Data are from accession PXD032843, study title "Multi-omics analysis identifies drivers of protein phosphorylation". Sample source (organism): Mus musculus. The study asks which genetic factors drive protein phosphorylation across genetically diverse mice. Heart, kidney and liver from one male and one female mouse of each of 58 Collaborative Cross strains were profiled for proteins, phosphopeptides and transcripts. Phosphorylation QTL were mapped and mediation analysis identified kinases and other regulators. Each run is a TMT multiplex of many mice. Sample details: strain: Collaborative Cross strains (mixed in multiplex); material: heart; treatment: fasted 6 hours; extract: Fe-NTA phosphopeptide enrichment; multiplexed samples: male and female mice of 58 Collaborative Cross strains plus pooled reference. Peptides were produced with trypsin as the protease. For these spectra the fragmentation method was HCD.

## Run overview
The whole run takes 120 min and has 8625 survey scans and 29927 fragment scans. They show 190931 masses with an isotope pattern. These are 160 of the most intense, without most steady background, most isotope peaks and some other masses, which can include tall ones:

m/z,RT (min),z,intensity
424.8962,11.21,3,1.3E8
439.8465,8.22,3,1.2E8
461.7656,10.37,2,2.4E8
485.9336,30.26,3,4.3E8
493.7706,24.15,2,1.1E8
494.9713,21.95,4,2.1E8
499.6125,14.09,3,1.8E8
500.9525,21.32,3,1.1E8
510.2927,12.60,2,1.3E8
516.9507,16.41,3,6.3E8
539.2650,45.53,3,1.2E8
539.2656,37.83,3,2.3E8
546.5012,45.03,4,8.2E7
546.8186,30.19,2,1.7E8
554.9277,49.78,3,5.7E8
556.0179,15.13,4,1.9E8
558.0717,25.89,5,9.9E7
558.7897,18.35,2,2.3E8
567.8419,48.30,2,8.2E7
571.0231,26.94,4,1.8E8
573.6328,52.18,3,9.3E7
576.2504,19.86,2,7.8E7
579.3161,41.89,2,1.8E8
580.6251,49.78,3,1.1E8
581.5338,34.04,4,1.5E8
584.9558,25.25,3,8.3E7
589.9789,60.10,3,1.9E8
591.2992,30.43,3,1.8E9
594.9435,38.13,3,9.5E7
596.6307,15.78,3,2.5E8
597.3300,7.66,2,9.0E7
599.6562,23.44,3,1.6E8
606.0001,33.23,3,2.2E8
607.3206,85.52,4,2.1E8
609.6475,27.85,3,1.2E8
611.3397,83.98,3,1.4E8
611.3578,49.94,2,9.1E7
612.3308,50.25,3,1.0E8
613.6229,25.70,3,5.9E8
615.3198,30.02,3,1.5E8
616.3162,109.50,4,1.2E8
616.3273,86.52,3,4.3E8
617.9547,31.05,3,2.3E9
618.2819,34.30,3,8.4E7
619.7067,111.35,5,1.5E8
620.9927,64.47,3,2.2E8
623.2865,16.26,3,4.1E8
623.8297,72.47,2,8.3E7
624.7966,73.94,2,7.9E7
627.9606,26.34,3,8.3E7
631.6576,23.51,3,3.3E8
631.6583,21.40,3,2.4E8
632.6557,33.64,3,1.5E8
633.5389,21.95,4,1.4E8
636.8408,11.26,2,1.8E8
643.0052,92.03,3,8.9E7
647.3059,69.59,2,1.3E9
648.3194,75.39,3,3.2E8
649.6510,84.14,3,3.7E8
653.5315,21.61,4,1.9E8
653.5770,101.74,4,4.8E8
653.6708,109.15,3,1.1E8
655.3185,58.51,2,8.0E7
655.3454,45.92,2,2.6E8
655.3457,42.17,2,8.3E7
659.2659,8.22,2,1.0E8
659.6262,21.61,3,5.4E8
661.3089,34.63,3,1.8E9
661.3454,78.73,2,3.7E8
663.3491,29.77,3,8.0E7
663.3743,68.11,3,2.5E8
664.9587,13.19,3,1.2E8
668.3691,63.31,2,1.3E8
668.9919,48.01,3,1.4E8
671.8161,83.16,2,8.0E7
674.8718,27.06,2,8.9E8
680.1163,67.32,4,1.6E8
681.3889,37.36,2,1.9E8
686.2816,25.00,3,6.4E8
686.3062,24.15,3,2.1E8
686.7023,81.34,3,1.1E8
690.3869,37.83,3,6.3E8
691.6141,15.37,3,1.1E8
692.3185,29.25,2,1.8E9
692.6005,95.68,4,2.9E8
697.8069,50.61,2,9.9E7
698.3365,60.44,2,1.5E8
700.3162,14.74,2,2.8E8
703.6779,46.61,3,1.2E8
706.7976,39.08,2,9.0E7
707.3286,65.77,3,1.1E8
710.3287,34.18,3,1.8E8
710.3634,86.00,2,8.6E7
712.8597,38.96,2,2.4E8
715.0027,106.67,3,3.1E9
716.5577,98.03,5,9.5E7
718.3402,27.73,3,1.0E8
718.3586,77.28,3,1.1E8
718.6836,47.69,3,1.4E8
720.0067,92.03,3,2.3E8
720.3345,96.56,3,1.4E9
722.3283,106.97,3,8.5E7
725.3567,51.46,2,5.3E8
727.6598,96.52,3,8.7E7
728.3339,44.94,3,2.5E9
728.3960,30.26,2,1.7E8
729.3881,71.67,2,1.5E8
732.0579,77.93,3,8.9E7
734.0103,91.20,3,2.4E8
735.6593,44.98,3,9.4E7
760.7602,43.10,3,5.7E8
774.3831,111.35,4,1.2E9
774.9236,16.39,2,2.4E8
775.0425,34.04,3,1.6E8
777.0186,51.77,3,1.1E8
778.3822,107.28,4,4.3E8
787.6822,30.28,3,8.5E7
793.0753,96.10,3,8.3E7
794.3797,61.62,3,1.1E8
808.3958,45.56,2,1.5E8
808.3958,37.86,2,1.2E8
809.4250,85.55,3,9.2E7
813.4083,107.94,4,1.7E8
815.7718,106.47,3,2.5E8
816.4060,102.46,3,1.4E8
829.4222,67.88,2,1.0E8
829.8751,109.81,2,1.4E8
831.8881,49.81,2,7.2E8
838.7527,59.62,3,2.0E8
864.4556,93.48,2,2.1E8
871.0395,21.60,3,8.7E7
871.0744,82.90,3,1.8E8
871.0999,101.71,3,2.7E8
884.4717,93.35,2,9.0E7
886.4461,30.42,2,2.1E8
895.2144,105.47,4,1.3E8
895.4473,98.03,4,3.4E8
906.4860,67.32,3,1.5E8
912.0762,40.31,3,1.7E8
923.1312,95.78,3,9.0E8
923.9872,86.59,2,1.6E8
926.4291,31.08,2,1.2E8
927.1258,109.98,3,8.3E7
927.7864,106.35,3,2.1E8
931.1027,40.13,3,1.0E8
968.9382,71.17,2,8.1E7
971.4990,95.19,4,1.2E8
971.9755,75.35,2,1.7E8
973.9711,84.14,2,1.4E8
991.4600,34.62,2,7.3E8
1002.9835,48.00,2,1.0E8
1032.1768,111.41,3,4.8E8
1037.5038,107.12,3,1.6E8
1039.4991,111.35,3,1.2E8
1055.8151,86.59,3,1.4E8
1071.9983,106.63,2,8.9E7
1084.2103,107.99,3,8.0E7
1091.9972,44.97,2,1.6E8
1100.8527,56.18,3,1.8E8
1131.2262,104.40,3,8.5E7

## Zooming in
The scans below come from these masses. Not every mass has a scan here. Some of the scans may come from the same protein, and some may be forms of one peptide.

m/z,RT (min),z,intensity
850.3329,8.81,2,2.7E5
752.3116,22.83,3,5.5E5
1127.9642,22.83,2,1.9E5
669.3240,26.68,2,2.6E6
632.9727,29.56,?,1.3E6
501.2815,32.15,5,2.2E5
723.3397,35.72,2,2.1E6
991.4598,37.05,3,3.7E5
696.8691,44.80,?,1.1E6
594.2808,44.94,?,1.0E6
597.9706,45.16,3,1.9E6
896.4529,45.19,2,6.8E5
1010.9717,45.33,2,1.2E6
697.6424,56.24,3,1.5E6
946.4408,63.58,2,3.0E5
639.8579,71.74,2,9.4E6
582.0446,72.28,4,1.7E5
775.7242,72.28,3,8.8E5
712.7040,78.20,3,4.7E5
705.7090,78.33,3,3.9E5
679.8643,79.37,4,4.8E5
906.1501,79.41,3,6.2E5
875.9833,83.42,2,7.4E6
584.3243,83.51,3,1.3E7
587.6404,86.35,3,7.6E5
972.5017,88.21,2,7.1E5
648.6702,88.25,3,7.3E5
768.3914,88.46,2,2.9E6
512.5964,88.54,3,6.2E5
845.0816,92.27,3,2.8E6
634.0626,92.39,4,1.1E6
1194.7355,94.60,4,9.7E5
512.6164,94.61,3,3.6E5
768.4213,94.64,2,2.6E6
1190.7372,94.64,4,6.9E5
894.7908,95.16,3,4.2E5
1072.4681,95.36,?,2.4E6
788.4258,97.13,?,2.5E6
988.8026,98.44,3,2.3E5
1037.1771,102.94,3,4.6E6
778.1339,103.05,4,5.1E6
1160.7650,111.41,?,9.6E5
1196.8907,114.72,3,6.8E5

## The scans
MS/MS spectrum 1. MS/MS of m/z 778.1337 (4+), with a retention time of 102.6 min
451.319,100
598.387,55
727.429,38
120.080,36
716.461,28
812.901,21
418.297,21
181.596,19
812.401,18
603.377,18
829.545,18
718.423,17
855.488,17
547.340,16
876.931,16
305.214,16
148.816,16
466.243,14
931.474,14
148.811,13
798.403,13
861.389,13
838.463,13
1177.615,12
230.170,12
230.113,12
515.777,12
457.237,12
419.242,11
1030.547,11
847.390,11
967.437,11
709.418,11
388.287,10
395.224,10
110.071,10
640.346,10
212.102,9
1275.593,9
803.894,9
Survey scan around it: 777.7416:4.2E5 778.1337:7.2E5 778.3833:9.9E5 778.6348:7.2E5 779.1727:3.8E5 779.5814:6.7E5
Best candidate: (+304.21)-LY(+79.97)RGRTQEETDDPS(+79.97)VIGEFK(+304.21) via the M+1 peak
Reliability: 0.20
Could also be: (+304.21)-LY(+79.97)RGRTQEET(+79.97)DDPSVIGEFK(+304.21) via the M+1 peak, probability 0.15; (+304.21)-LY(+79.97)RGRT(+79.97)QEETDDPSVIGEFK(+304.21) via the M+1 peak, probability 0.10; other, probability 0.55
These differ only in where the modification sits.
From: Dysferlin (Dysf, Q9ESD7), if the peptide is right
Peak identities for the first candidate: 120.080 -> imm(F), 305.214 -> whole tag, 418.297 -> b_1, 451.319 -> y_1, 515.777 -> b_5^2, 598.387 -> y_2, 709.418 -> y_3-18, 727.429 -> y_3, 1030.547 -> b_5

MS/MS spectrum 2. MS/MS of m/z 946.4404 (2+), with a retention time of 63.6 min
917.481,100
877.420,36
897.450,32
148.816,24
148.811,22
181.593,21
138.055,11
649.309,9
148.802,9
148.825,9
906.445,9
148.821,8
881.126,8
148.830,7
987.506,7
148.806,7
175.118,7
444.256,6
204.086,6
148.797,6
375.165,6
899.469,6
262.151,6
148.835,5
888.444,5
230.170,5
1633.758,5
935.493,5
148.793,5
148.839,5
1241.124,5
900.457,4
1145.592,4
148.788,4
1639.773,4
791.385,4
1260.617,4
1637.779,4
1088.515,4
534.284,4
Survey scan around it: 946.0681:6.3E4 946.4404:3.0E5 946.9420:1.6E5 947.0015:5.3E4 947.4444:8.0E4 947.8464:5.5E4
Best candidate: (+304.21)-GGDDLDPNYVLS(+79.97)SR
Reliability: 0.95
Could also be: (+304.21)-GGDDLDPNYVLSS(+79.97)R, probability 0.05
These differ only in where the modification sits.
From: Creatine kinase M-type (Ckm, P07310) (or a close relative)
Peak identities for the first candidate: 175.118 -> y_1, 262.151 -> y_2, 375.165 -> internal PNY, 444.256 -> y_4-98, 534.284 -> b_3, 649.309 -> b_4, 877.420 -> b_6, 897.450 -> precursor-98^2, 917.481 -> y_8-98, 1088.515 -> b_8, 1145.592 -> y_10-98, 1260.617 -> y_11-98

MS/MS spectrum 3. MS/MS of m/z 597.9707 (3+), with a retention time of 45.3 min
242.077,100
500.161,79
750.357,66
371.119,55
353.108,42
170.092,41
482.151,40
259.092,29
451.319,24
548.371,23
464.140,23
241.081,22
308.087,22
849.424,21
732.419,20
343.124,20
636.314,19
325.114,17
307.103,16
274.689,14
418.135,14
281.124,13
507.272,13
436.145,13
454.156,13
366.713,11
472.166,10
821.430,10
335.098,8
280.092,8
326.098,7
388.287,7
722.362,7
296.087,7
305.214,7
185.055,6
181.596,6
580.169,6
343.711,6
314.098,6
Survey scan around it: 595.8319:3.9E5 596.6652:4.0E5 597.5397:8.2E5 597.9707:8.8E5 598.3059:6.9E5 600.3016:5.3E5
Best candidate: (+304.21)-SDENVLDS(+79.97)PK(+304.21)
Reliability: 0.99
Could also be: none
From: Bridge-like lipid transfer protein family member 1 (Bltp1, A2AAE1)
Peak identities: 274.689 -> y_2^2, 305.214 -> whole tag, 366.713 -> y_4-98^2, 451.319 -> y_1, 507.272 -> b_2, 548.371 -> y_2, 636.314 -> b_3, 722.362 -> a_4, 732.419 -> y_4-98, 750.357 -> b_4, 821.430 -> a_5, 849.424 -> b_5

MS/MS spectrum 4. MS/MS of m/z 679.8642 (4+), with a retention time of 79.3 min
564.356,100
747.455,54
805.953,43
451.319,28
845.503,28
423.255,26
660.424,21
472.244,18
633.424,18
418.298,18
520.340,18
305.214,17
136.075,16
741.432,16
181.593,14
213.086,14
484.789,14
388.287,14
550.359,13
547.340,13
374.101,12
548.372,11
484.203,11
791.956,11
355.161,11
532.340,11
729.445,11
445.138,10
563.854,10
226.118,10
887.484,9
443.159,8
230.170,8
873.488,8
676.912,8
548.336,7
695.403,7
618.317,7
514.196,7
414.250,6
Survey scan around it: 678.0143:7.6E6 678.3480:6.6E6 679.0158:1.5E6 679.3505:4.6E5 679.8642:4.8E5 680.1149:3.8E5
Best candidate: (+304.21)-LNYK(+304.21)PQEEYPDLS(+79.97)K(+304.21)
Reliability: 0.99
Could also be: none
From: Creatine kinase M-type (Ckm, P07310)
Peak identities: 136.075 -> imm(Y), 213.086 -> internal PD, 226.118 -> internal PQ, 305.214 -> whole tag, 355.161 -> internal PQE, 418.298 -> b_1, 423.255 -> y_5-98^2, 451.319 -> y_1, 472.244 -> y_5^2, 484.203 -> internal PQEE, 520.340 -> y_2-98, 532.340 -> b_2, 564.356 -> b_4^2, 618.317 -> y_2, 633.424 -> y_3-98, 676.912 -> b_6^2, 695.403 -> b_3, 741.432 -> b_7^2, 805.953 -> b_8^2, 845.503 -> y_5-98, 887.484 -> b_9^2

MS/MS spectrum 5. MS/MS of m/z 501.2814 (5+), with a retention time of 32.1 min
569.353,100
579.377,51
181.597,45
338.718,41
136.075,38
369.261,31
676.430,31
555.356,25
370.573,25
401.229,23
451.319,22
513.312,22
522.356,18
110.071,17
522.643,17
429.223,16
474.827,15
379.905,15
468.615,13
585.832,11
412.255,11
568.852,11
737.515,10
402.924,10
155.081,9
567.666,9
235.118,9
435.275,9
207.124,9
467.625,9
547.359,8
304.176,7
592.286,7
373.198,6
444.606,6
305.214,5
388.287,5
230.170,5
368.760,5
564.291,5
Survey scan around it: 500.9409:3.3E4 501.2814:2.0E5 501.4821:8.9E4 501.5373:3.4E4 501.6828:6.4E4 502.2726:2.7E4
Best candidate: (+304.21)-K(+304.21)PPS(+79.97)HPPPHYPGAK(+304.21)
Reliability: 0.99
Could also be: none
From: Dysferlin (Dysf, Q9ESD7)
Peak identities: 110.071 -> imm(H), 136.075 -> imm(Y), 155.081 -> internal PG, 207.124 -> internal HP-28, 235.118 -> internal HP, 305.214 -> whole tag, 338.718 -> y_4^2, 369.261 -> b_1^2, 429.223 -> internal HPPP, 451.319 -> y_1, 522.356 -> y_2, 569.353 -> b_5-98^2, 579.377 -> y_3, 585.832 -> y_8^2, 592.286 -> internal PPPHY, 676.430 -> y_4, 737.515 -> b_1

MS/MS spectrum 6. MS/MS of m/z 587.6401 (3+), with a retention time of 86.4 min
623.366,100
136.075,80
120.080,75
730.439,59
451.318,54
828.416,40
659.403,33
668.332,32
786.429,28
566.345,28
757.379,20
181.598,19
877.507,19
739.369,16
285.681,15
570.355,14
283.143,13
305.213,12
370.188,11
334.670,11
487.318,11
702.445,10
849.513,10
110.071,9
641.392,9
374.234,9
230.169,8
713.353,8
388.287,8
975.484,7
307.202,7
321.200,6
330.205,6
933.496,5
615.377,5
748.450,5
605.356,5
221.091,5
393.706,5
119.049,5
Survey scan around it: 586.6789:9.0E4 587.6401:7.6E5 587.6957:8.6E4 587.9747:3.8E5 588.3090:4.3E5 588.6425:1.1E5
Best candidate: (+304.21)-S(+79.97)LTAAFYGDK(+304.21)
Reliability: 0.99
Could also be: none
From: Bridge-like lipid transfer protein family member 1 (Bltp1, A2AAE1)
Peak identities: 120.080 -> imm(F), 136.075 -> imm(Y), 221.091 -> internal YG, 305.213 -> whole tag, 451.318 -> y_1, 487.318 -> b_2-98, 566.345 -> y_2, 605.356 -> y_3-18, 623.366 -> y_3, 659.403 -> b_4-98, 668.332 -> b_3-18, 730.439 -> b_5-98, 739.369 -> b_4-18, 757.379 -> b_4, 786.429 -> y_4, 828.416 -> b_5, 877.507 -> b_6-98, 933.496 -> y_5, 975.484 -> b_6

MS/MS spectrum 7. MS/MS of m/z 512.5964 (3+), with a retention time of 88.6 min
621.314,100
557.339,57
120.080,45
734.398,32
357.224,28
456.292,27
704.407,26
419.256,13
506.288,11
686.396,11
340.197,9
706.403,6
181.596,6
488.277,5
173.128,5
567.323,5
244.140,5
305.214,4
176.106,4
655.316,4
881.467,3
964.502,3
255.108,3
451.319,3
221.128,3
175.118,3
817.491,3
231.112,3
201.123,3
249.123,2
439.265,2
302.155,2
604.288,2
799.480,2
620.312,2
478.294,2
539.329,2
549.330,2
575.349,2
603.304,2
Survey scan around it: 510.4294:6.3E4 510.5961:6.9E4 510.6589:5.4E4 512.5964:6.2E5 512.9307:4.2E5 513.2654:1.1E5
Best candidate: (+304.21)-NSDLFTVLS(+79.97)R
Reliability: 0.99
Could also be: none
From: Protein furry homolog (Fry, E9Q8I9)
Peak identities: 120.080 -> imm(F), 173.128 -> internal TV-28, 175.118 -> y_1, 201.123 -> internal TV, 221.128 -> internal FT-28, 231.112 -> internal FT-18, 244.140 -> y_2-98, 249.123 -> internal FT, 305.214 -> whole tag, 357.224 -> y_3-98, 419.256 -> b_1, 456.292 -> y_4-98, 478.294 -> a_2, 488.277 -> b_2-18, 506.288 -> b_2, 557.339 -> y_5-98, 603.304 -> b_3-18, 604.288 -> b_3-17, 621.314 -> b_3, 655.316 -> y_5, 704.407 -> y_6-98, 706.403 -> a_4, 734.398 -> b_4, 817.491 -> y_7-98, 881.467 -> b_5, 964.502 -> b_6-18

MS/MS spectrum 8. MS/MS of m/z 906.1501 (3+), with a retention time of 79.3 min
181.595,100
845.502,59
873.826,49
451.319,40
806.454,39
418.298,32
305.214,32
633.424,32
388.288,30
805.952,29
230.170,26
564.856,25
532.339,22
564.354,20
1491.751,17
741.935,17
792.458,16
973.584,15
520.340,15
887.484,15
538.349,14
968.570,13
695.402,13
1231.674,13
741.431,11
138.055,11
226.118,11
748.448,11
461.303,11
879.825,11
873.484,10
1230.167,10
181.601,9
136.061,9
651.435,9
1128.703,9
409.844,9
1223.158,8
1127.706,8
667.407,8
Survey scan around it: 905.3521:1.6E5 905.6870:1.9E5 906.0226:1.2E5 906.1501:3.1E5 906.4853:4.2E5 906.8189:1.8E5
The same neutral mass as scan 4, at another charge and at about the same time. Shared peaks include that scan's b_1, b_2, b_3, b_4^2, b_7^2, b_8^2, b_9^2 and y_1.
Best candidate: (+304.21)-LNYK(+304.21)PQEEYPDLS(+79.97)K(+304.21)
Reliability: 0.99
Could also be: none
From: Creatine kinase M-type (Ckm, P07310)
Peak identities: 226.118 -> internal PQ, 305.214 -> whole tag, 418.298 -> b_1, 451.319 -> y_1, 520.340 -> y_2-98, 532.339 -> b_2, 564.354 -> b_4^2, 564.856 -> b_4^2 iso1, 633.424 -> y_3-98, 667.407 -> a_3, 695.402 -> b_3, 741.431 -> b_7^2, 741.935 -> b_7^2 iso1, 748.448 -> y_4-98, 805.952 -> b_8^2, 806.454 -> b_8^2 iso1, 845.502 -> y_5-98, 873.484 -> precursor-98^3, 887.484 -> b_9^2, 1127.706 -> b_4, 1128.703 -> b_4 iso1, 1491.751 -> y_10-98

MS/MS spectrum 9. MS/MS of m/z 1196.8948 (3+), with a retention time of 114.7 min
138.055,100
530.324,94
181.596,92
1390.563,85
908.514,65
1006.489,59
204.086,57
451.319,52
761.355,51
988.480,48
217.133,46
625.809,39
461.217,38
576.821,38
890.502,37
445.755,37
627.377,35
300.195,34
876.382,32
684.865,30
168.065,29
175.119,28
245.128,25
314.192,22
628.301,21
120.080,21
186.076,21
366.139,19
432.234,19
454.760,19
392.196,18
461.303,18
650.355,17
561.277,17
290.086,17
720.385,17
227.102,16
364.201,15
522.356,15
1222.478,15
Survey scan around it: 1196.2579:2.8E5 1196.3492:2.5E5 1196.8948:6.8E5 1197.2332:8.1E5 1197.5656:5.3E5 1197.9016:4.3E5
Best candidate: (+304.21)-GVS(+79.97)PPPSPFFSAILAAFQPAAC(+57.02)DDAEEAWR
Reliability: 0.90
Could also be: none
From: Protein furry homolog (Fry, E9Q8I9)
Peak identities: 120.080 -> imm(F), 175.119 -> y_1, 217.133 -> internal PF-28, 245.128 -> internal PF, 392.196 -> internal PFF, 432.234 -> y_3, 461.303 -> b_2, 530.324 -> b_3-98, 561.277 -> y_4, 627.377 -> b_4-98, 628.301 -> b_3, 761.355 -> y_6, 876.382 -> y_7, 908.514 -> b_7-98, 988.480 -> b_7-18, 1006.489 -> b_7, 1222.478 -> y_10, 1390.563 -> y_12

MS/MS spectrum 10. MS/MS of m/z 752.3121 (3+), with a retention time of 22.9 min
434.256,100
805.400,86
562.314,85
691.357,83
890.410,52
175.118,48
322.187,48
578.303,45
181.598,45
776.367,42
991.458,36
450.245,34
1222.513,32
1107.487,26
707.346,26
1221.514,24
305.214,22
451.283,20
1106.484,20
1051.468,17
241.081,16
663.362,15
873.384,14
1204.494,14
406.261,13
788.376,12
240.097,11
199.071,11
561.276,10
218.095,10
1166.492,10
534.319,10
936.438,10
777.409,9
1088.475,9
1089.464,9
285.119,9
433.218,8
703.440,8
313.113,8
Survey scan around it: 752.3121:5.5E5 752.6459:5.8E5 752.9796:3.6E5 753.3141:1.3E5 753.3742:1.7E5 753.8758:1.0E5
Best candidate: (+304.21)-EQENMDDTNS(+79.97)EQQFR
Reliability: 0.99
Could also be: none
From: Protein furry homolog (Fry, E9Q8I9)
Peak identities: 175.118 -> y_1, 305.214 -> whole tag, 322.187 -> y_2, 406.261 -> a_1, 433.218 -> y_3-17, 434.256 -> b_1, 450.245 -> y_3, 534.319 -> a_2, 561.276 -> y_4-17, 562.314 -> b_2, 578.303 -> y_4, 663.362 -> a_3, 691.357 -> b_3, 707.346 -> y_5, 776.367 -> y_6-98, 777.409 -> a_4, 788.376 -> b_4-17, 805.400 -> b_4, 890.410 -> y_7-98, 936.438 -> b_5, 991.458 -> y_8-98, 1051.468 -> b_6, 1106.484 -> y_9-98, 1107.487 -> y_9-98 iso1, 1166.492 -> b_7, 1221.514 -> y_10-98, 1222.513 -> y_10-98 iso1

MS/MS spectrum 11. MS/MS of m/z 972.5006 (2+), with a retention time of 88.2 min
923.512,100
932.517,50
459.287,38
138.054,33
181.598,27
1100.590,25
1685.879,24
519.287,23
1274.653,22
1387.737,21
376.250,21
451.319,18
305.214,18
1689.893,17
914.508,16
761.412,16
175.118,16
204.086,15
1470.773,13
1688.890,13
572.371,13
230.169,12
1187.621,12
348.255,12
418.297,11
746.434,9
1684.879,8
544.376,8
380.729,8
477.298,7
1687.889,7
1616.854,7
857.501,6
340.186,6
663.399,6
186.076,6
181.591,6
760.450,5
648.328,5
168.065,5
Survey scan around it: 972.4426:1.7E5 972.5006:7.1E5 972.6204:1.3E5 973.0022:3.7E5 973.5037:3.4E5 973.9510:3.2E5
Best candidate: (+304.21)-AT(+79.97)ISSPLELEGTVSR
Reliability: 0.98
Could also be: none
From: BLOC-1-related complex subunit 6 (Borcs6, Q9D6W8)
Peak identities: 175.118 -> y_1, 305.214 -> whole tag, 340.186 -> internal PLE, 348.255 -> a_1, 376.250 -> b_1, 459.287 -> b_2-98, 519.287 -> y_5, 572.371 -> b_3-98, 648.328 -> y_6, 746.434 -> b_5-98, 761.412 -> y_7, 923.512 -> precursor-98^2, 1100.590 -> y_10, 1187.621 -> y_11, 1274.653 -> y_12, 1387.737 -> y_13, 1470.773 -> y_14-98

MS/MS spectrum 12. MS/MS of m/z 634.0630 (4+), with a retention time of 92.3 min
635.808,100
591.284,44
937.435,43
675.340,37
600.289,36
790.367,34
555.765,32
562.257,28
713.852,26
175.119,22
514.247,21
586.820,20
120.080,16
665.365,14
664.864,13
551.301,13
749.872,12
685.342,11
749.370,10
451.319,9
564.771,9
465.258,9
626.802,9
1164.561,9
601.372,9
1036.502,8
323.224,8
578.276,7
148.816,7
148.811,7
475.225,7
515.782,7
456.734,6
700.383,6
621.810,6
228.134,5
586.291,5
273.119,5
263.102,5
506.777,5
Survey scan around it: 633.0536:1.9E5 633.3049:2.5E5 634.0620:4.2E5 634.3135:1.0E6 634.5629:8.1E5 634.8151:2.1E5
Best candidate: (+304.21)-RGT(+79.97)GGVDTAAVGAVFDISNADR
Reliability: 0.99
Could also be: none
From: Creatine kinase M-type (Ckm, P07310)
Peak identities: 120.080 -> imm(F), 175.119 -> y_1, 228.134 -> internal AVG, 263.102 -> internal FD, 273.119 -> y_2-17, 456.734 -> b_6^2, 465.258 -> b_7-98^2, 475.225 -> y_4, 514.247 -> b_7^2, 515.782 -> b_8-98^2, 551.301 -> b_9-98^2, 555.765 -> b_8-18^2, 562.257 -> y_5, 564.771 -> b_8^2, 586.820 -> b_10-98^2, 591.284 -> b_9-18^2, 600.289 -> b_9^2, 601.372 -> b_3-98, 626.802 -> b_10-18^2, 635.808 -> b_10^2, 664.864 -> b_12-98^2, 665.365 -> b_12-98^2 iso1, 675.340 -> y_6, 685.342 -> b_11^2, 700.383 -> b_13-98^2, 713.852 -> b_12^2, 749.370 -> b_13^2, 749.872 -> b_13^2 iso1, 790.367 -> y_7, 937.435 -> y_8, 1036.502 -> y_9, 1164.561 -> y_11

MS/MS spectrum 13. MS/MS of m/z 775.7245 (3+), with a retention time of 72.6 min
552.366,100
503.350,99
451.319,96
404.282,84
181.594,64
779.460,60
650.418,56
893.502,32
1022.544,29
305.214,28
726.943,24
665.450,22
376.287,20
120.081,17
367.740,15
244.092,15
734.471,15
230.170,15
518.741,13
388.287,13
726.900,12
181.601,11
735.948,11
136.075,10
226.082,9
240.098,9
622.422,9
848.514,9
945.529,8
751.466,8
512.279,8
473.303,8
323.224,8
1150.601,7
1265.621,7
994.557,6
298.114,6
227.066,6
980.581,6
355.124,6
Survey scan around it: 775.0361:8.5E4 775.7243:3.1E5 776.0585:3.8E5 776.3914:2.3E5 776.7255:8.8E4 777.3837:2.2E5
Best candidate: (+304.21)-VVFENEQDNNS(+79.97)LTK(+304.21)
Reliability: 0.99
Could also be: none
From: Bridge-like lipid transfer protein family member 1 (Bltp1, A2AAE1)
Peak identities: 120.081 -> imm(F), 226.082 -> internal EN-18, 244.092 -> internal EN, 305.214 -> whole tag, 367.740 -> y_4-98^2, 376.287 -> a_1, 404.282 -> b_1, 451.319 -> y_1, 503.350 -> b_2, 552.366 -> y_2, 622.422 -> a_3, 650.418 -> b_3, 665.450 -> y_3, 734.471 -> y_4-98, 751.466 -> a_4, 779.460 -> b_4, 848.514 -> y_5-98, 893.502 -> b_5, 994.557 -> a_6, 1022.544 -> b_6, 1150.601 -> b_7, 1265.621 -> b_8

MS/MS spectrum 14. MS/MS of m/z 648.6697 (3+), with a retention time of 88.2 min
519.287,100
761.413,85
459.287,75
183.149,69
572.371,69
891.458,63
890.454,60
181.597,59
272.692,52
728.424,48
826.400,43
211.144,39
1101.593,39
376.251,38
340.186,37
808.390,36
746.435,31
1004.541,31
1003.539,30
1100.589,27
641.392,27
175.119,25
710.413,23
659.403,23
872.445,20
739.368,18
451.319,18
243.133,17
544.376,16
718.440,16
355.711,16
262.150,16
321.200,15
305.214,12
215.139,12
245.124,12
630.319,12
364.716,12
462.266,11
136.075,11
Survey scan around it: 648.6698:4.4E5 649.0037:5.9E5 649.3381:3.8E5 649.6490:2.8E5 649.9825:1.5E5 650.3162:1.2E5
The same neutral mass as scan 11, in a different charge state and at about the same time. The peaks in common include scan 11's b_1, y_1, y_5, y_7 and y_10.
Best candidate: (+304.21)-AT(+79.97)ISSPLELEGTVSR
Reliability: 0.98
Could also be: none
From: BLOC-1-related complex subunit 6 (Borcs6, Q9D6W8)
Peak identities: 175.119 -> y_1, 183.149 -> internal PL-28, 211.144 -> internal PL, 215.139 -> internal LE-28, 243.133 -> internal LE, 245.124 -> y_2-17, 262.150 -> y_2, 305.214 -> whole tag, 340.186 -> internal PLE, 376.251 -> b_1, 459.287 -> b_2-98, 462.266 -> y_4, 519.287 -> y_5, 572.371 -> b_3-98, 630.319 -> y_6-18, 659.403 -> b_4-98, 739.368 -> b_4-18, 746.435 -> b_5-98, 761.413 -> y_7, 826.400 -> b_5-18, 872.445 -> y_8-18, 890.454 -> y_8, 891.458 -> y_8 iso1, 1003.539 -> y_9, 1004.541 -> y_9 iso1, 1100.589 -> y_10

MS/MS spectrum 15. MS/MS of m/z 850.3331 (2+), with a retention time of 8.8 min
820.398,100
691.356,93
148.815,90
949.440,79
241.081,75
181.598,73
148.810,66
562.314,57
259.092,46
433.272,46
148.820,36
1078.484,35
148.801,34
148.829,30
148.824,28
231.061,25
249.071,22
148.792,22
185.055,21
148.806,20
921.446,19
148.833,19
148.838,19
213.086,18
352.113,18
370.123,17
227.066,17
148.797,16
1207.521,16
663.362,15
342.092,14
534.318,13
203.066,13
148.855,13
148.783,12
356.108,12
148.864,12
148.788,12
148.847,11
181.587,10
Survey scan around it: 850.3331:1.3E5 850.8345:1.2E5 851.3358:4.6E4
Best candidate: (+304.21)-GAEEEEEEEDDD
Reliability: 0.99
Could also be: none
From: Dematin (Dmtn, Q9WV69)
Peak identities: 231.061 -> y_2-18, 249.071 -> y_2, 433.272 -> b_2, 534.318 -> a_3, 562.314 -> b_3, 663.362 -> a_4, 691.356 -> b_4, 820.398 -> b_5, 921.446 -> a_6, 949.440 -> b_6, 1078.484 -> b_7, 1207.521 -> b_8

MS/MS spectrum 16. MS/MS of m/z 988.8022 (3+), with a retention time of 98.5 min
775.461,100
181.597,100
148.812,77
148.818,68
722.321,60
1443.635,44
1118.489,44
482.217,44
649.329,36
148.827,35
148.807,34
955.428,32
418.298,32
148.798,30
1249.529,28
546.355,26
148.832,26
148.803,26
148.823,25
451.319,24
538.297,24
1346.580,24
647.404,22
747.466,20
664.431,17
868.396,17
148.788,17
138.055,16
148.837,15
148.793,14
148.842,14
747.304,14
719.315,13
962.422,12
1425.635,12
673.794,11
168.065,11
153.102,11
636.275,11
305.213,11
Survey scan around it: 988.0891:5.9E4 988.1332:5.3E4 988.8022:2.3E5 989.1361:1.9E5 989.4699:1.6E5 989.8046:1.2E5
Best candidate: (+304.21)-LQTQPPS(+79.97)LSGQPPMYSGTLDC(+57.02)FR
Reliability: 0.60
Could also be: (+304.21)-LQTQPPSLS(+79.97)GQPPMYSGTLDC(+57.02)FR, probability 0.35
These differ only in where the modification sits.
From: Mitochondrial carnitine/acylcarnitine carrier protein (Slc25a20, Q9Z2Z6)
Peak identities for the first candidate: 305.213 -> whole tag, 418.298 -> b_1, 482.217 -> y_3, 546.355 -> b_2, 647.404 -> b_3, 673.794 -> y_11^2, 722.321 -> y_12^2, 747.466 -> a_4, 775.461 -> b_4, 868.396 -> y_7, 955.428 -> y_8, 1118.489 -> y_9, 1249.529 -> y_10, 1346.580 -> y_11, 1425.635 -> y_12-18, 1443.635 -> y_12

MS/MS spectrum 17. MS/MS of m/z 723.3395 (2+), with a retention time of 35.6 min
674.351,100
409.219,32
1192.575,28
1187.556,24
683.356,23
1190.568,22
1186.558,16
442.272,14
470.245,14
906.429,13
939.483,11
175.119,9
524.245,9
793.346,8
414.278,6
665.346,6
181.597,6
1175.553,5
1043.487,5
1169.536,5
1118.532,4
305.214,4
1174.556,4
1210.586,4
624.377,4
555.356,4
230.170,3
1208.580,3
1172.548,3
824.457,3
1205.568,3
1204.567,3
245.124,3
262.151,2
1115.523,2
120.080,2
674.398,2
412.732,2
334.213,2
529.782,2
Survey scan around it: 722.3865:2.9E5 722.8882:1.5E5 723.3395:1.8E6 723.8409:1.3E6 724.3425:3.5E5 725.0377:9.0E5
Best candidate: (+304.21)-HLS(+79.97)AEDFSR
Reliability: 0.99
Could also be: none
From: Dematin (Dmtn, Q9WV69)
Peak identities: 120.080 -> imm(F), 175.119 -> y_1, 245.124 -> y_2-17, 262.151 -> y_2, 305.214 -> whole tag, 409.219 -> y_3, 412.732 -> b_5-98^2, 414.278 -> a_1, 442.272 -> b_1, 470.245 -> b_6-98^2, 524.245 -> y_4, 555.356 -> b_2, 624.377 -> b_3-98, 674.351 -> precursor-98^2, 793.346 -> y_7-98, 824.457 -> b_5-98, 906.429 -> y_8-98, 939.483 -> b_6-98

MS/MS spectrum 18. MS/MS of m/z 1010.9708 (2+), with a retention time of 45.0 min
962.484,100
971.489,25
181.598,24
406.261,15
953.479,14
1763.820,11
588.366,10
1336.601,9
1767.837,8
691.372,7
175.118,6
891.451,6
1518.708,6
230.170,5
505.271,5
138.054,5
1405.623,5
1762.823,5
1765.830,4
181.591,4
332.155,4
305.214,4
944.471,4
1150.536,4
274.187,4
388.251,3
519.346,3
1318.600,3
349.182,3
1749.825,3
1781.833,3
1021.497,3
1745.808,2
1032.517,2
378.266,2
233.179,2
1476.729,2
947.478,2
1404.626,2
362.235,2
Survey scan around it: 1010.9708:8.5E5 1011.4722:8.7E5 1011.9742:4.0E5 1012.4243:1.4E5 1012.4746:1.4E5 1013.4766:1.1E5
Best candidate: (+304.21)-TLS(+79.97)GEEEAESVGVSSR
Reliability: 0.99
Could also be: none
From: BLOC-1-related complex subunit 6 (Borcs6, Q9D6W8)
Peak identities: 175.118 -> y_1, 305.214 -> whole tag, 332.155 -> y_3-17, 349.182 -> y_3, 378.266 -> a_1, 406.261 -> b_1, 505.271 -> y_5, 519.346 -> b_2, 588.366 -> b_3-98, 691.372 -> y_7, 891.451 -> y_9, 1032.517 -> b_7-98, 1404.626 -> y_14-98

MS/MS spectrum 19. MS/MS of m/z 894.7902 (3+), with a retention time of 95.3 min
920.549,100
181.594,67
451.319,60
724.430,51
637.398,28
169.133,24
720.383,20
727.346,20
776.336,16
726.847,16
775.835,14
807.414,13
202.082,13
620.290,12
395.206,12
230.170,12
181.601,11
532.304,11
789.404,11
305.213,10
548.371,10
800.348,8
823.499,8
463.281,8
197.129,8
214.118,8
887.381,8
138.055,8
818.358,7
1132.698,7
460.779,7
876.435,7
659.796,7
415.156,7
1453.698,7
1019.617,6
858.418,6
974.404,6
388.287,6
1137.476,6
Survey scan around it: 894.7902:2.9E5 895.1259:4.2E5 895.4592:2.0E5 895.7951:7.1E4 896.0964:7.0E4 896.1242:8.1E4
Best candidate: (+304.21)-SAS(+79.97)STSSGSNSNVLVPVSWK(+304.21)
Reliability: 0.85
Could also be: (+304.21)-SASS(+79.97)TSSGSNSNVLVPVSWK(+304.21), probability 0.10
These differ only in where the modification sits.
From: Protein furry homolog (Fry, E9Q8I9)
Peak identities for the first candidate: 169.133 -> internal VP-28, 197.129 -> internal VP, 202.082 -> internal SN, 214.118 -> internal NV, 305.213 -> whole tag, 451.319 -> y_1, 460.779 -> y_5^2, 463.281 -> b_2, 532.304 -> b_3-98, 637.398 -> y_2, 720.383 -> b_5-98, 724.430 -> y_3, 800.348 -> b_5-18, 807.414 -> b_6-98, 818.358 -> b_5, 823.499 -> y_4, 887.381 -> b_6-18, 920.549 -> y_5, 974.404 -> b_7-18, 1019.617 -> y_6, 1132.698 -> y_7

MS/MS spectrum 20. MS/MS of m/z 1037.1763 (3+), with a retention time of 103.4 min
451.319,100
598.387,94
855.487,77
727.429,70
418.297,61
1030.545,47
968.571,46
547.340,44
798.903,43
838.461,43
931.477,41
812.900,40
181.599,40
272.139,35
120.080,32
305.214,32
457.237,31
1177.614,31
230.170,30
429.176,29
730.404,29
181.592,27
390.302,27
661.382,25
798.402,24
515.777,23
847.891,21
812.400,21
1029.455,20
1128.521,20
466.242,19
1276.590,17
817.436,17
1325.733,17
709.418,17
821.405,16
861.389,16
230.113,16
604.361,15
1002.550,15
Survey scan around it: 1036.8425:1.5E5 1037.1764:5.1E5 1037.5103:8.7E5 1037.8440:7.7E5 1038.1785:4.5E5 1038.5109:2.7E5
Best candidate: (+304.21)-LY(+79.97)RGRTQEETDDPS(+79.97)VIGEFK(+304.21) via the M+1 peak
Reliability: 0.25
Could also be: (+304.21)-LY(+79.97)RGRTQEET(+79.97)DDPSVIGEFK(+304.21) via the M+1 peak, probability 0.10; other, probability 0.65
These differ only in where the modification sits.
From: Dysferlin (Dysf, Q9ESD7), if the peptide is right
Peak identities for the first candidate: 120.080 -> imm(F), 305.214 -> whole tag, 390.302 -> a_1, 418.297 -> b_1, 451.319 -> y_1, 515.777 -> b_5^2, 598.387 -> y_2, 709.418 -> y_3-18, 727.429 -> y_3, 1002.550 -> a_5, 1030.545 -> b_5

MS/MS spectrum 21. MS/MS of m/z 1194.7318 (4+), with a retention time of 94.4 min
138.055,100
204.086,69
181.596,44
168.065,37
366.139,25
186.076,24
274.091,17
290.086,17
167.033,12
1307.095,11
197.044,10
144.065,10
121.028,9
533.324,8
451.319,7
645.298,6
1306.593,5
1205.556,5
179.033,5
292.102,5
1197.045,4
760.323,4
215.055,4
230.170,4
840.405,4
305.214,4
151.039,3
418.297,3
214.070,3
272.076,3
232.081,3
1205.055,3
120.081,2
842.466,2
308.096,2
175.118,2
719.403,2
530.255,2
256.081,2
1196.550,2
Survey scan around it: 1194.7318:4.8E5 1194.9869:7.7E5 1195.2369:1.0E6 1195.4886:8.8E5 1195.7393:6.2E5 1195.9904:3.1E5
Best candidate: (+304.21)-LDWLGNC(+57.02)SGLNDDSYGYR, glycosylated (about 2367 Da of glycan, composition uncertain)
Reliability: 0.90
Could also be: none
From: Sodium/potassium-transporting ATPase subunit beta-1 (Atp1b1, P14094)
Peak identities: 138.055 -> oxonium HexNAc fragment, 144.065 -> oxonium HexNAc fragment, 168.065 -> oxonium HexNAc-2H2O, 175.118 -> y_1, 186.076 -> oxonium HexNAc-H2O, 204.086 -> oxonium HexNAc, 274.091 -> oxonium NeuAc-H2O, 292.102 -> oxonium NeuAc, 305.214 -> whole tag, 366.139 -> oxonium HexHexNAc, 418.297 -> b_1, 533.324 -> b_2, 645.298 -> y_5, 719.403 -> b_3, 760.323 -> y_6, 1205.055 -> Y0^2, 1205.556 -> Y0^2 iso1, 1306.593 -> Y1^2, 1307.095 -> Y1^2 iso1

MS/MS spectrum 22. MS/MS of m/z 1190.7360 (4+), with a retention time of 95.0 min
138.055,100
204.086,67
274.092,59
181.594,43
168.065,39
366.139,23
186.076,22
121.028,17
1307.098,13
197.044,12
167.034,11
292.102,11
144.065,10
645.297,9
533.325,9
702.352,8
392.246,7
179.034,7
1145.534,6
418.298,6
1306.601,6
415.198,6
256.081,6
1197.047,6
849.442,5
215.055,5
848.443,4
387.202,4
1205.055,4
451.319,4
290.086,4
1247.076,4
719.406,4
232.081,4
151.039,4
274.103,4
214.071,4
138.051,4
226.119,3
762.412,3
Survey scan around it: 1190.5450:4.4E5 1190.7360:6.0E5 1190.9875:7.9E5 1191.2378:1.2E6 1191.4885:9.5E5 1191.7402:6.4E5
Best candidate: (+304.21)-LDWLGNC(+57.02)SGLNDDSYGYR with an N-glycan of about 2351 Da, composition not settled
Reliability: 0.90
Could also be: none
From: Sodium/potassium-transporting ATPase subunit beta-1 (Atp1b1, P14094)
Peak identities: 138.055 -> oxonium HexNAc fragment, 144.065 -> oxonium HexNAc fragment, 168.065 -> oxonium HexNAc-2H2O, 186.076 -> oxonium HexNAc-H2O, 204.086 -> oxonium HexNAc, 366.139 -> oxonium HexHexNAc, 415.198 -> internal DWL, 418.298 -> b_1, 533.325 -> b_2, 645.297 -> y_5, 719.406 -> b_3, 1205.055 -> Y0^2, 1306.601 -> Y1^2, 1307.098 -> Y1^2 iso1

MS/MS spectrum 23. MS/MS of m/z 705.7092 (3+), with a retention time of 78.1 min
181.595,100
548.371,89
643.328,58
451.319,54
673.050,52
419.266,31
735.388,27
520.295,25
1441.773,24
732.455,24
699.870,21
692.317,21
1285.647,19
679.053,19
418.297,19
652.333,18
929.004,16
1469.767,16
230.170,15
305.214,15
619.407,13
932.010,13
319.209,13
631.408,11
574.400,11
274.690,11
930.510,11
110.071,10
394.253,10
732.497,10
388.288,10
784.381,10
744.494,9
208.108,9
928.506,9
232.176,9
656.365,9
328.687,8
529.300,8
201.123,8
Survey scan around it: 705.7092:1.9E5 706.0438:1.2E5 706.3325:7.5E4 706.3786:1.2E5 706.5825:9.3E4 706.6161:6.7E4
Best candidate: (+304.21)-LRPPS(+79.97)SDMDLAPK(+304.21)
Reliability: 0.95
Could also be: (+304.21)-LRPPSS(+79.97)DMDLAPK(+304.21), probability 0.05
These differ only in where the modification sits.
From: E3 ubiquitin-protein ligase RNF169 (Rnf169, E9Q7F2)
Peak identities for the first candidate: 274.690 -> y_2^2, 305.214 -> whole tag, 418.297 -> b_1, 419.266 -> b_5-98^2, 451.319 -> y_1, 520.295 -> b_7-98^2, 548.371 -> y_2, 574.400 -> b_2, 619.407 -> y_3, 643.328 -> b_9-98^2, 673.050 -> precursor-98^3, 692.317 -> b_9^2, 699.870 -> b_10-98^2, 732.497 -> y_4, 735.388 -> b_11-98^2, 784.381 -> b_11^2, 1285.647 -> b_9-98, 1469.767 -> b_11-98

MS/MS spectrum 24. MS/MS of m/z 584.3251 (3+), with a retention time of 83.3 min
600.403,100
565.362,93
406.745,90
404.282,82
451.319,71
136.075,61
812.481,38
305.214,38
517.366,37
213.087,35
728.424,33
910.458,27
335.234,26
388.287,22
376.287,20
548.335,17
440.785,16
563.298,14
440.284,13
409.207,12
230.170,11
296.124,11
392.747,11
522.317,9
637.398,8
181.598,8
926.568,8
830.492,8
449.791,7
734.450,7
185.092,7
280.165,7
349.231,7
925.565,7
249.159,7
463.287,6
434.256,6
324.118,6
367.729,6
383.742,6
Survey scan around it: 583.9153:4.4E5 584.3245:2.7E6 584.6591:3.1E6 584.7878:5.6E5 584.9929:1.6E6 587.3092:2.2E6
Best candidate: (+304.21)-VLT(+79.97)PDLYNK(+304.21)
Reliability: 0.99
Could also be: none
From: Creatine kinase M-type (Ckm, P07310)
Peak identities: 136.075 -> imm(Y), 185.092 -> internal PD-28, 213.087 -> internal PD, 305.214 -> whole tag, 376.287 -> a_1, 404.282 -> b_1, 451.319 -> y_1, 517.366 -> b_2, 548.335 -> y_2-17, 565.362 -> y_2, 600.403 -> b_3-98, 728.424 -> y_3, 812.481 -> b_5-98, 910.458 -> b_5, 925.565 -> b_6-98, 926.568 -> b_6-98 iso1

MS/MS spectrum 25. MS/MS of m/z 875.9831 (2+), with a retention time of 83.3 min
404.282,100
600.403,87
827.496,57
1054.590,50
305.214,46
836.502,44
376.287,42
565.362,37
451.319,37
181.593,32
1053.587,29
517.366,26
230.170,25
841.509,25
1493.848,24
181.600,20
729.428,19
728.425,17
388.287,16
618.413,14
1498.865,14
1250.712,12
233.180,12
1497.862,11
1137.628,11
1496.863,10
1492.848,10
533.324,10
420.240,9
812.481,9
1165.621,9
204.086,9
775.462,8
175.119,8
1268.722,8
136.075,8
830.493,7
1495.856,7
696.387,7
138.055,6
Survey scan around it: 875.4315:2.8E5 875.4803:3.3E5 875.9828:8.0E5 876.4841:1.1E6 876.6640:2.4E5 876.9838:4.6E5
The same neutral mass as scan 24, in a different charge state and at about the same time. Shared peaks include scan 24's b_1, b_2, y_1, y_2 and y_3.
Best candidate: (+304.21)-VLT(+79.97)PDLYNK(+304.21)
Reliability: 0.99
Could also be: none
From: Creatine kinase M-type (Ckm, P07310)
Peak identities: 136.075 -> imm(Y), 305.214 -> whole tag, 376.287 -> a_1, 404.282 -> b_1, 451.319 -> y_1, 517.366 -> b_2, 565.362 -> y_2, 600.403 -> b_3-98, 728.425 -> y_3, 812.481 -> b_5-98, 841.509 -> y_4, 1053.587 -> y_6

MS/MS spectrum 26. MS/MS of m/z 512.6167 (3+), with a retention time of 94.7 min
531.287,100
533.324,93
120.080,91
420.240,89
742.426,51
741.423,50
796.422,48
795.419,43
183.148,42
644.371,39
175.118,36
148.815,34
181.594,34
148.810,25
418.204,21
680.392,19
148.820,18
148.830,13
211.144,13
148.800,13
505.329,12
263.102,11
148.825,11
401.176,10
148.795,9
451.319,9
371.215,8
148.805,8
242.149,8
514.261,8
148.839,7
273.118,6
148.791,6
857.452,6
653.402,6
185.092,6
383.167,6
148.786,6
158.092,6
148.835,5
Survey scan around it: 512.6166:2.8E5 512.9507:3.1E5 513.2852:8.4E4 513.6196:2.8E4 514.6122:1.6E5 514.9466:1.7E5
Best candidate: (+304.21)-DLFDPIIQDR
Reliability: 0.99
Could also be: none
From: Creatine kinase M-type (Ckm, P07310)
Peak identities: 120.080 -> imm(F), 158.092 -> y_1-17, 175.118 -> y_1, 183.148 -> internal PI-28, 211.144 -> internal PI, 242.149 -> internal IQ, 263.102 -> internal FD, 273.118 -> y_2-17, 371.215 -> y_6^2, 401.176 -> y_3-17, 418.204 -> y_3, 420.240 -> b_1, 505.329 -> a_2, 514.261 -> y_4-17, 531.287 -> y_4, 533.324 -> b_2, 644.371 -> y_5, 680.392 -> b_3, 741.423 -> y_6, 795.419 -> b_4

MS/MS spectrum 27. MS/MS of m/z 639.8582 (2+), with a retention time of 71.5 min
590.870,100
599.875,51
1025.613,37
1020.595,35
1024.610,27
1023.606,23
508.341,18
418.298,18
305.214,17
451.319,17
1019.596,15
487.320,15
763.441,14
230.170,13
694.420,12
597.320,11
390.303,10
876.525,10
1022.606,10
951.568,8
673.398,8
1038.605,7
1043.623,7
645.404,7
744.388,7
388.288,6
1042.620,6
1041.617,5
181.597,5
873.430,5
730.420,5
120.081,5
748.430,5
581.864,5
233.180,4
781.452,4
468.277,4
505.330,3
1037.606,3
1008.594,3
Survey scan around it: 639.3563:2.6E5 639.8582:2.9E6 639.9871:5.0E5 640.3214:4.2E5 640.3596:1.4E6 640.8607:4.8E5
Best candidate: not identified

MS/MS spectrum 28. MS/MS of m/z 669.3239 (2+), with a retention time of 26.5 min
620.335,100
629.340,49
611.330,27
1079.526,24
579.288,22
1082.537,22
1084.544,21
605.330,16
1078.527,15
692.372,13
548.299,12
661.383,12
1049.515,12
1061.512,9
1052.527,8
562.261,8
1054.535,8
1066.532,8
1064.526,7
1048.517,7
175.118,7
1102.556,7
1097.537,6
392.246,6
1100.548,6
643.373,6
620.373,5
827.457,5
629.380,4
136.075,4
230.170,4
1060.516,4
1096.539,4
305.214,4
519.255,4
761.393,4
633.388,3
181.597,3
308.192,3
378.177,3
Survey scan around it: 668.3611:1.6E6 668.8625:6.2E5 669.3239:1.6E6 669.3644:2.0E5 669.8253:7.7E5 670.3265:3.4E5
Best candidate: (+304.21)-SSS(+79.97)LPSYGR
Reliability: 0.80
Could also be: (+304.21)-SS(+79.97)SLPSYGR, probability 0.15
These differ only in where the modification sits.
From: Dematin (Dmtn, Q9WV69)
Peak identities for the first candidate: 136.075 -> imm(Y), 175.118 -> y_1, 305.214 -> whole tag, 378.177 -> y_3-17, 392.246 -> b_1, 548.299 -> b_3-98, 562.261 -> y_5-17, 579.288 -> y_5, 620.335 -> precursor-98^2, 661.383 -> b_4-98, 692.372 -> y_6, 761.393 -> y_7-98

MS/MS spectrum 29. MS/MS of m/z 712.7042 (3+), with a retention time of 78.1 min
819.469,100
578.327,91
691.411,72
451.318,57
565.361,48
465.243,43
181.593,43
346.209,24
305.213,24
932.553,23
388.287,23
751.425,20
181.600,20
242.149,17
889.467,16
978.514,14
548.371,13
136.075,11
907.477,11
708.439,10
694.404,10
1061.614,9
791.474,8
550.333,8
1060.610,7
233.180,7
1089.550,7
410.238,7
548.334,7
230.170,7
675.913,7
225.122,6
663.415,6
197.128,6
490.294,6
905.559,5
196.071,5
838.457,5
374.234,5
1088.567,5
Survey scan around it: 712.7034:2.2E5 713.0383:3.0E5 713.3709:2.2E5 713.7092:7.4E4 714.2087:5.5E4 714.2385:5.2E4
Best candidate: (+304.21)-C(+57.02)LLQIQAS(+79.97)SGENK(+304.21)
Reliability: 0.95
Could also be: (+304.21)-C(+57.02)LLQIQASS(+79.97)GENK(+304.21), probability 0.05
These differ only in where the modification sits.
From: Mitochondrial carnitine/acylcarnitine carrier protein (Slc25a20, Q9Z2Z6)
Peak identities for the first candidate: 242.149 -> internal LQ, 305.213 -> whole tag, 451.318 -> y_1, 465.243 -> b_1, 548.334 -> y_2-17, 550.333 -> a_2, 565.361 -> y_2, 578.327 -> b_2, 663.415 -> a_3, 691.411 -> b_3, 694.404 -> y_3, 751.425 -> y_4, 791.474 -> a_4, 819.469 -> b_4, 838.457 -> y_5, 907.477 -> y_6-98, 932.553 -> b_5, 978.514 -> y_7-98, 1060.610 -> b_6, 1061.614 -> b_6 iso1

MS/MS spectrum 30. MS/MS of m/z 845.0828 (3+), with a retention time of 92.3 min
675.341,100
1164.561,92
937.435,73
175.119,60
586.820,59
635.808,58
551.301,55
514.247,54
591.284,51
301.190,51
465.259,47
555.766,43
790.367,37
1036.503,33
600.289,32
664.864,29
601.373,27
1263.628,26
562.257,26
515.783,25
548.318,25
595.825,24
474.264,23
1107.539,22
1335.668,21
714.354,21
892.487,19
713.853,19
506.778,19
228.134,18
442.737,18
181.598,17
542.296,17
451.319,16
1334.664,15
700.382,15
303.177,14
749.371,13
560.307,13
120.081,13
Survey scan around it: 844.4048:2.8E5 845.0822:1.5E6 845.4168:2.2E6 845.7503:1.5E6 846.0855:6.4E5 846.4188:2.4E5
Same neutral mass as scan 12, in a different charge state and at about the same time. The peaks in common include scan 12's b_13^2, y_1, y_5, y_6, y_7, y_8, y_9 and y_11.
Best candidate: (+304.21)-RGT(+79.97)GGVDTAAVGAVFDISNADR
Reliability: 0.99
Could also be: none
From: Creatine kinase M-type (Ckm, P07310)
Peak identities: 120.081 -> imm(F), 175.119 -> y_1, 228.134 -> internal AVG, 301.190 -> b_3-98^2, 465.259 -> b_7-98^2, 514.247 -> b_7^2, 515.783 -> b_8-98^2, 551.301 -> b_9-98^2, 555.766 -> b_8-18^2, 562.257 -> y_5, 586.820 -> b_10-98^2, 591.284 -> b_9-18^2, 600.289 -> b_9^2, 601.373 -> b_3-98, 635.808 -> b_10^2, 664.864 -> b_12-98^2, 675.341 -> y_6, 700.382 -> b_13-98^2, 713.853 -> b_12^2, 714.354 -> b_12^2 iso1, 749.371 -> b_13^2, 790.367 -> y_7, 937.435 -> y_8, 1036.503 -> y_9, 1107.539 -> y_10, 1164.561 -> y_11, 1263.628 -> y_12, 1334.664 -> y_13, 1335.668 -> y_13 iso1

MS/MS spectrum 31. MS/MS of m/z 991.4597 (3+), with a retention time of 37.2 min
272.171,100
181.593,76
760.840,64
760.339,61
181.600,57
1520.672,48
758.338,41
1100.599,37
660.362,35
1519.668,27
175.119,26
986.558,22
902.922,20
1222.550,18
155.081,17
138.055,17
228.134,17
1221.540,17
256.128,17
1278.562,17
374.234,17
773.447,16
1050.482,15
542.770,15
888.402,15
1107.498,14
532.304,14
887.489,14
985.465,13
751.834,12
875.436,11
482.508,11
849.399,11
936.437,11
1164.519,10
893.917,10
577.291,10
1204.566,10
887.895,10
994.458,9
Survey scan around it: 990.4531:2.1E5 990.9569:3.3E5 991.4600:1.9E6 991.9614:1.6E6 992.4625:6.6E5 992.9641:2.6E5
Best candidate: (+304.21)-S(+79.97)TGQLNVNPGTPGSGGGGGGSGNTTTAER
Reliability: 0.90
Could also be: (+304.21)-ST(+79.97)GQLNVNPGTPGSGGGGGGSGNTTTAER, probability 0.10
These differ only in where the modification sits.
From: Protein furry homolog (Fry, E9Q8I9)
Peak identities for the first candidate: 155.081 -> internal PG, 175.119 -> y_1, 228.134 -> internal LN, 256.128 -> internal PGT, 532.304 -> b_3-98, 577.291 -> y_5, 660.362 -> b_4-98, 758.338 -> b_4, 760.339 -> y_18^2, 760.840 -> y_18^2 iso1, 773.447 -> b_5-98, 849.399 -> y_8, 887.489 -> b_6-98, 887.895 -> y_21^2, 888.402 -> y_21^2 iso1, 936.437 -> y_9, 985.465 -> b_6, 986.558 -> b_7-98, 994.458 -> y_23^2, 1050.482 -> y_11, 1100.599 -> b_8-98, 1107.498 -> y_12, 1164.519 -> y_13, 1221.540 -> y_14, 1222.550 -> y_14 iso1, 1278.562 -> y_15, 1519.668 -> y_18, 1520.672 -> y_18 iso1

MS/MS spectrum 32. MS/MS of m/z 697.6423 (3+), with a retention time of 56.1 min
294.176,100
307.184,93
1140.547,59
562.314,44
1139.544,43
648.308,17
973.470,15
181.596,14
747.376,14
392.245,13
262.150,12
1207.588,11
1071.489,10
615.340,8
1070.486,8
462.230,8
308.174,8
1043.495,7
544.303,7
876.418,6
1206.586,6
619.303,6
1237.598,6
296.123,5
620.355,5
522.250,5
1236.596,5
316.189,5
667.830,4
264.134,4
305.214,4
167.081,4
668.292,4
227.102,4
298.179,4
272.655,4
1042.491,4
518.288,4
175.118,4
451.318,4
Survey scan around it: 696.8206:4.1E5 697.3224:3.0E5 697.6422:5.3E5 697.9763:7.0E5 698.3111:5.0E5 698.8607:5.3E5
Best candidate: (+304.21)-STS(+79.97)PPPS(+79.97)PEVWAESR
Reliability: 0.90
Could also be: (+304.21)-ST(+79.97)SPPPS(+79.97)PEVWAESR, probability 0.10
These differ only in where the modification sits.
From: Dematin (Dmtn, Q9WV69)
Peak identities for the first candidate: 175.118 -> y_1, 262.150 -> y_2, 305.214 -> whole tag, 392.245 -> b_1, 462.230 -> y_4, 562.314 -> b_3-98, 648.308 -> y_5, 747.376 -> y_6, 876.418 -> y_7, 973.470 -> y_8, 1042.491 -> y_9-98, 1139.544 -> y_10-98, 1140.547 -> y_10-98 iso1, 1236.596 -> y_11-98, 1237.598 -> y_11-98 iso1

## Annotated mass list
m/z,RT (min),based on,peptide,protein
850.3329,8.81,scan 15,(+304.21)-GAEEEEEEEDDD,Dmtn
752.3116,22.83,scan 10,(+304.21)-EQENMDDTNS(+79.97)EQQFR,Fry
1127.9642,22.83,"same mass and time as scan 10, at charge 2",(+304.21)-EQENMDDTNS(+79.97)EQQFR,Fry
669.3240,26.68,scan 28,(+304.21)-SSS(+79.97)LPSYGR (site uncertain),Dmtn
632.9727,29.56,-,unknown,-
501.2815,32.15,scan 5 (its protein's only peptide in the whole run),(+304.21)-K(+304.21)PPS(+79.97)HPPPHYPGAK(+304.21),Dysf (rests on one peptide)
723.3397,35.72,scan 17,(+304.21)-HLS(+79.97)AEDFSR,Dmtn
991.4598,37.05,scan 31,(+304.21)-S(+79.97)TGQLNVNPGTPGSGGGGGGSGNTTTAER (site uncertain),Fry
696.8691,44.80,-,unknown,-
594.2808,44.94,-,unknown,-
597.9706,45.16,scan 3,(+304.21)-SDENVLDS(+79.97)PK(+304.21),Bltp1
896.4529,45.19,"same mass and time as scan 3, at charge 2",(+304.21)-SDENVLDS(+79.97)PK(+304.21),Bltp1
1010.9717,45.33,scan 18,(+304.21)-TLS(+79.97)GEEEAESVGVSSR,Borcs6
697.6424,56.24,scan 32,(+304.21)-STS(+79.97)PPPS(+79.97)PEVWAESR (site uncertain),Dmtn
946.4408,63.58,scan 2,(+304.21)-GGDDLDPNYVLS(+79.97)SR (site uncertain),Ckm (or a close relative)
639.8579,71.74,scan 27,unknown,-
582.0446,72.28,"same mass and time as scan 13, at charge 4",(+304.21)-VVFENEQDNNS(+79.97)LTK(+304.21),Bltp1
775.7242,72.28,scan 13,(+304.21)-VVFENEQDNNS(+79.97)LTK(+304.21),Bltp1
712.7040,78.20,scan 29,(+304.21)-C(+57.02)LLQIQAS(+79.97)SGENK(+304.21) (site uncertain),Slc25a20
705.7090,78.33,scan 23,(+304.21)-LRPPS(+79.97)SDMDLAPK(+304.21) (site uncertain),Rnf169
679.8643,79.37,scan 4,(+304.21)-LNYK(+304.21)PQEEYPDLS(+79.97)K(+304.21),Ckm
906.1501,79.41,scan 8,(+304.21)-LNYK(+304.21)PQEEYPDLS(+79.97)K(+304.21),Ckm
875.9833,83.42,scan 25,(+304.21)-VLT(+79.97)PDLYNK(+304.21),Ckm
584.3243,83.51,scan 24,(+304.21)-VLT(+79.97)PDLYNK(+304.21),Ckm
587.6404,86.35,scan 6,(+304.21)-S(+79.97)LTAAFYGDK(+304.21),Bltp1
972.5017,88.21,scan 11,(+304.21)-AT(+79.97)ISSPLELEGTVSR,Borcs6
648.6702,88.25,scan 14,(+304.21)-AT(+79.97)ISSPLELEGTVSR,Borcs6
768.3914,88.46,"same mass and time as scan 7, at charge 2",(+304.21)-NSDLFTVLS(+79.97)R,Fry
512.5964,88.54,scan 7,(+304.21)-NSDLFTVLS(+79.97)R,Fry
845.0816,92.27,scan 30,(+304.21)-RGT(+79.97)GGVDTAAVGAVFDISNADR,Ckm
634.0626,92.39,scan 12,(+304.21)-RGT(+79.97)GGVDTAAVGAVFDISNADR,Ckm
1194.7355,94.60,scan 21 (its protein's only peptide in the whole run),(+304.21)-LDWLGNC(+57.02)SGLNDDSYGYR plus an N-glycan near 2367 Da; its composition is open,Atp1b1 (rests on one peptide)
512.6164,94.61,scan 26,(+304.21)-DLFDPIIQDR,Ckm
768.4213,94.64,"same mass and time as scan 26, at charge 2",(+304.21)-DLFDPIIQDR,Ckm
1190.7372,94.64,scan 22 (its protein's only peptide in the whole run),(+304.21)-LDWLGNC(+57.02)SGLNDDSYGYR plus an N-glycan near 2351 Da; its composition is open,Atp1b1 (rests on one peptide)
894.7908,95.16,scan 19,(+304.21)-SAS(+79.97)STSSGSNSNVLVPVSWK(+304.21) (site uncertain),Fry
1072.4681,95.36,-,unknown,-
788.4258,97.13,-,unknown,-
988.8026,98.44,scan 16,(+304.21)-LQTQPPS(+79.97)LSGQPPMYSGTLDC(+57.02)FR (site uncertain),Slc25a20
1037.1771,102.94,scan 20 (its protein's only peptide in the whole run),(+304.21)-LY(+79.97)RGRTQEETDDPS(+79.97)VIGEFK(+304.21) via the M+1 peak (only a guess),"Dysf, if the peptide is right (rests on one peptide)"
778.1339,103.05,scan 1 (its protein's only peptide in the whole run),(+304.21)-LY(+79.97)RGRTQEETDDPS(+79.97)VIGEFK(+304.21) via the M+1 peak (only a guess),"Dysf, if the peptide is right (rests on one peptide)"
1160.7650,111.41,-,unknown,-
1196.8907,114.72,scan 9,(+304.21)-GVS(+79.97)PPPSPFFSAILAAFQPAAC(+57.02)DDAEEAWR,Fry

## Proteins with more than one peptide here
- Scans 2, 4, 8, 12, 24, 25, 26 and 30: 5 peptides of Creatine kinase M-type (Ckm, P07310). These scans cover residues 12-25, 33-41, 87-96, 117-130 and 320-341 of its 381 residues. 1 of the peptides could also come from a close relative.
- Scans 3, 6 and 13: 3 peptides of Bridge-like lipid transfer protein family member 1 (Bltp1, A2AAE1). These scans cover residues 1323-1332, 1348-1357 and 2745-2758 of its 5005 residues.
- Scans 7, 9, 10, 19 and 31: 5 peptides of Protein furry homolog (Fry, E9Q8I9). These scans cover residues 1928-1937, 1955-1983, 2373-2392, 2450-2464 and 2663-2692 of its 3020 residues.
- Scans 11, 14 and 18: 2 peptides of BLOC-1-related complex subunit 6 (Borcs6, Q9D6W8). These scans cover residues 41-56 and 200-214 of its 360 residues.
- Scans 15, 17, 28 and 32: 4 peptides of Dematin (Dmtn, Q9WV69). These scans cover residues 90-104, 214-225, 287-295 and 370-378 of its 405 residues.
- Scans 16 and 29: 2 peptides of Mitochondrial carnitine/acylcarnitine carrier protein (Slc25a20, Q9Z2Z6). These scans cover residues 38-60 and 136-148 of its 301 residues.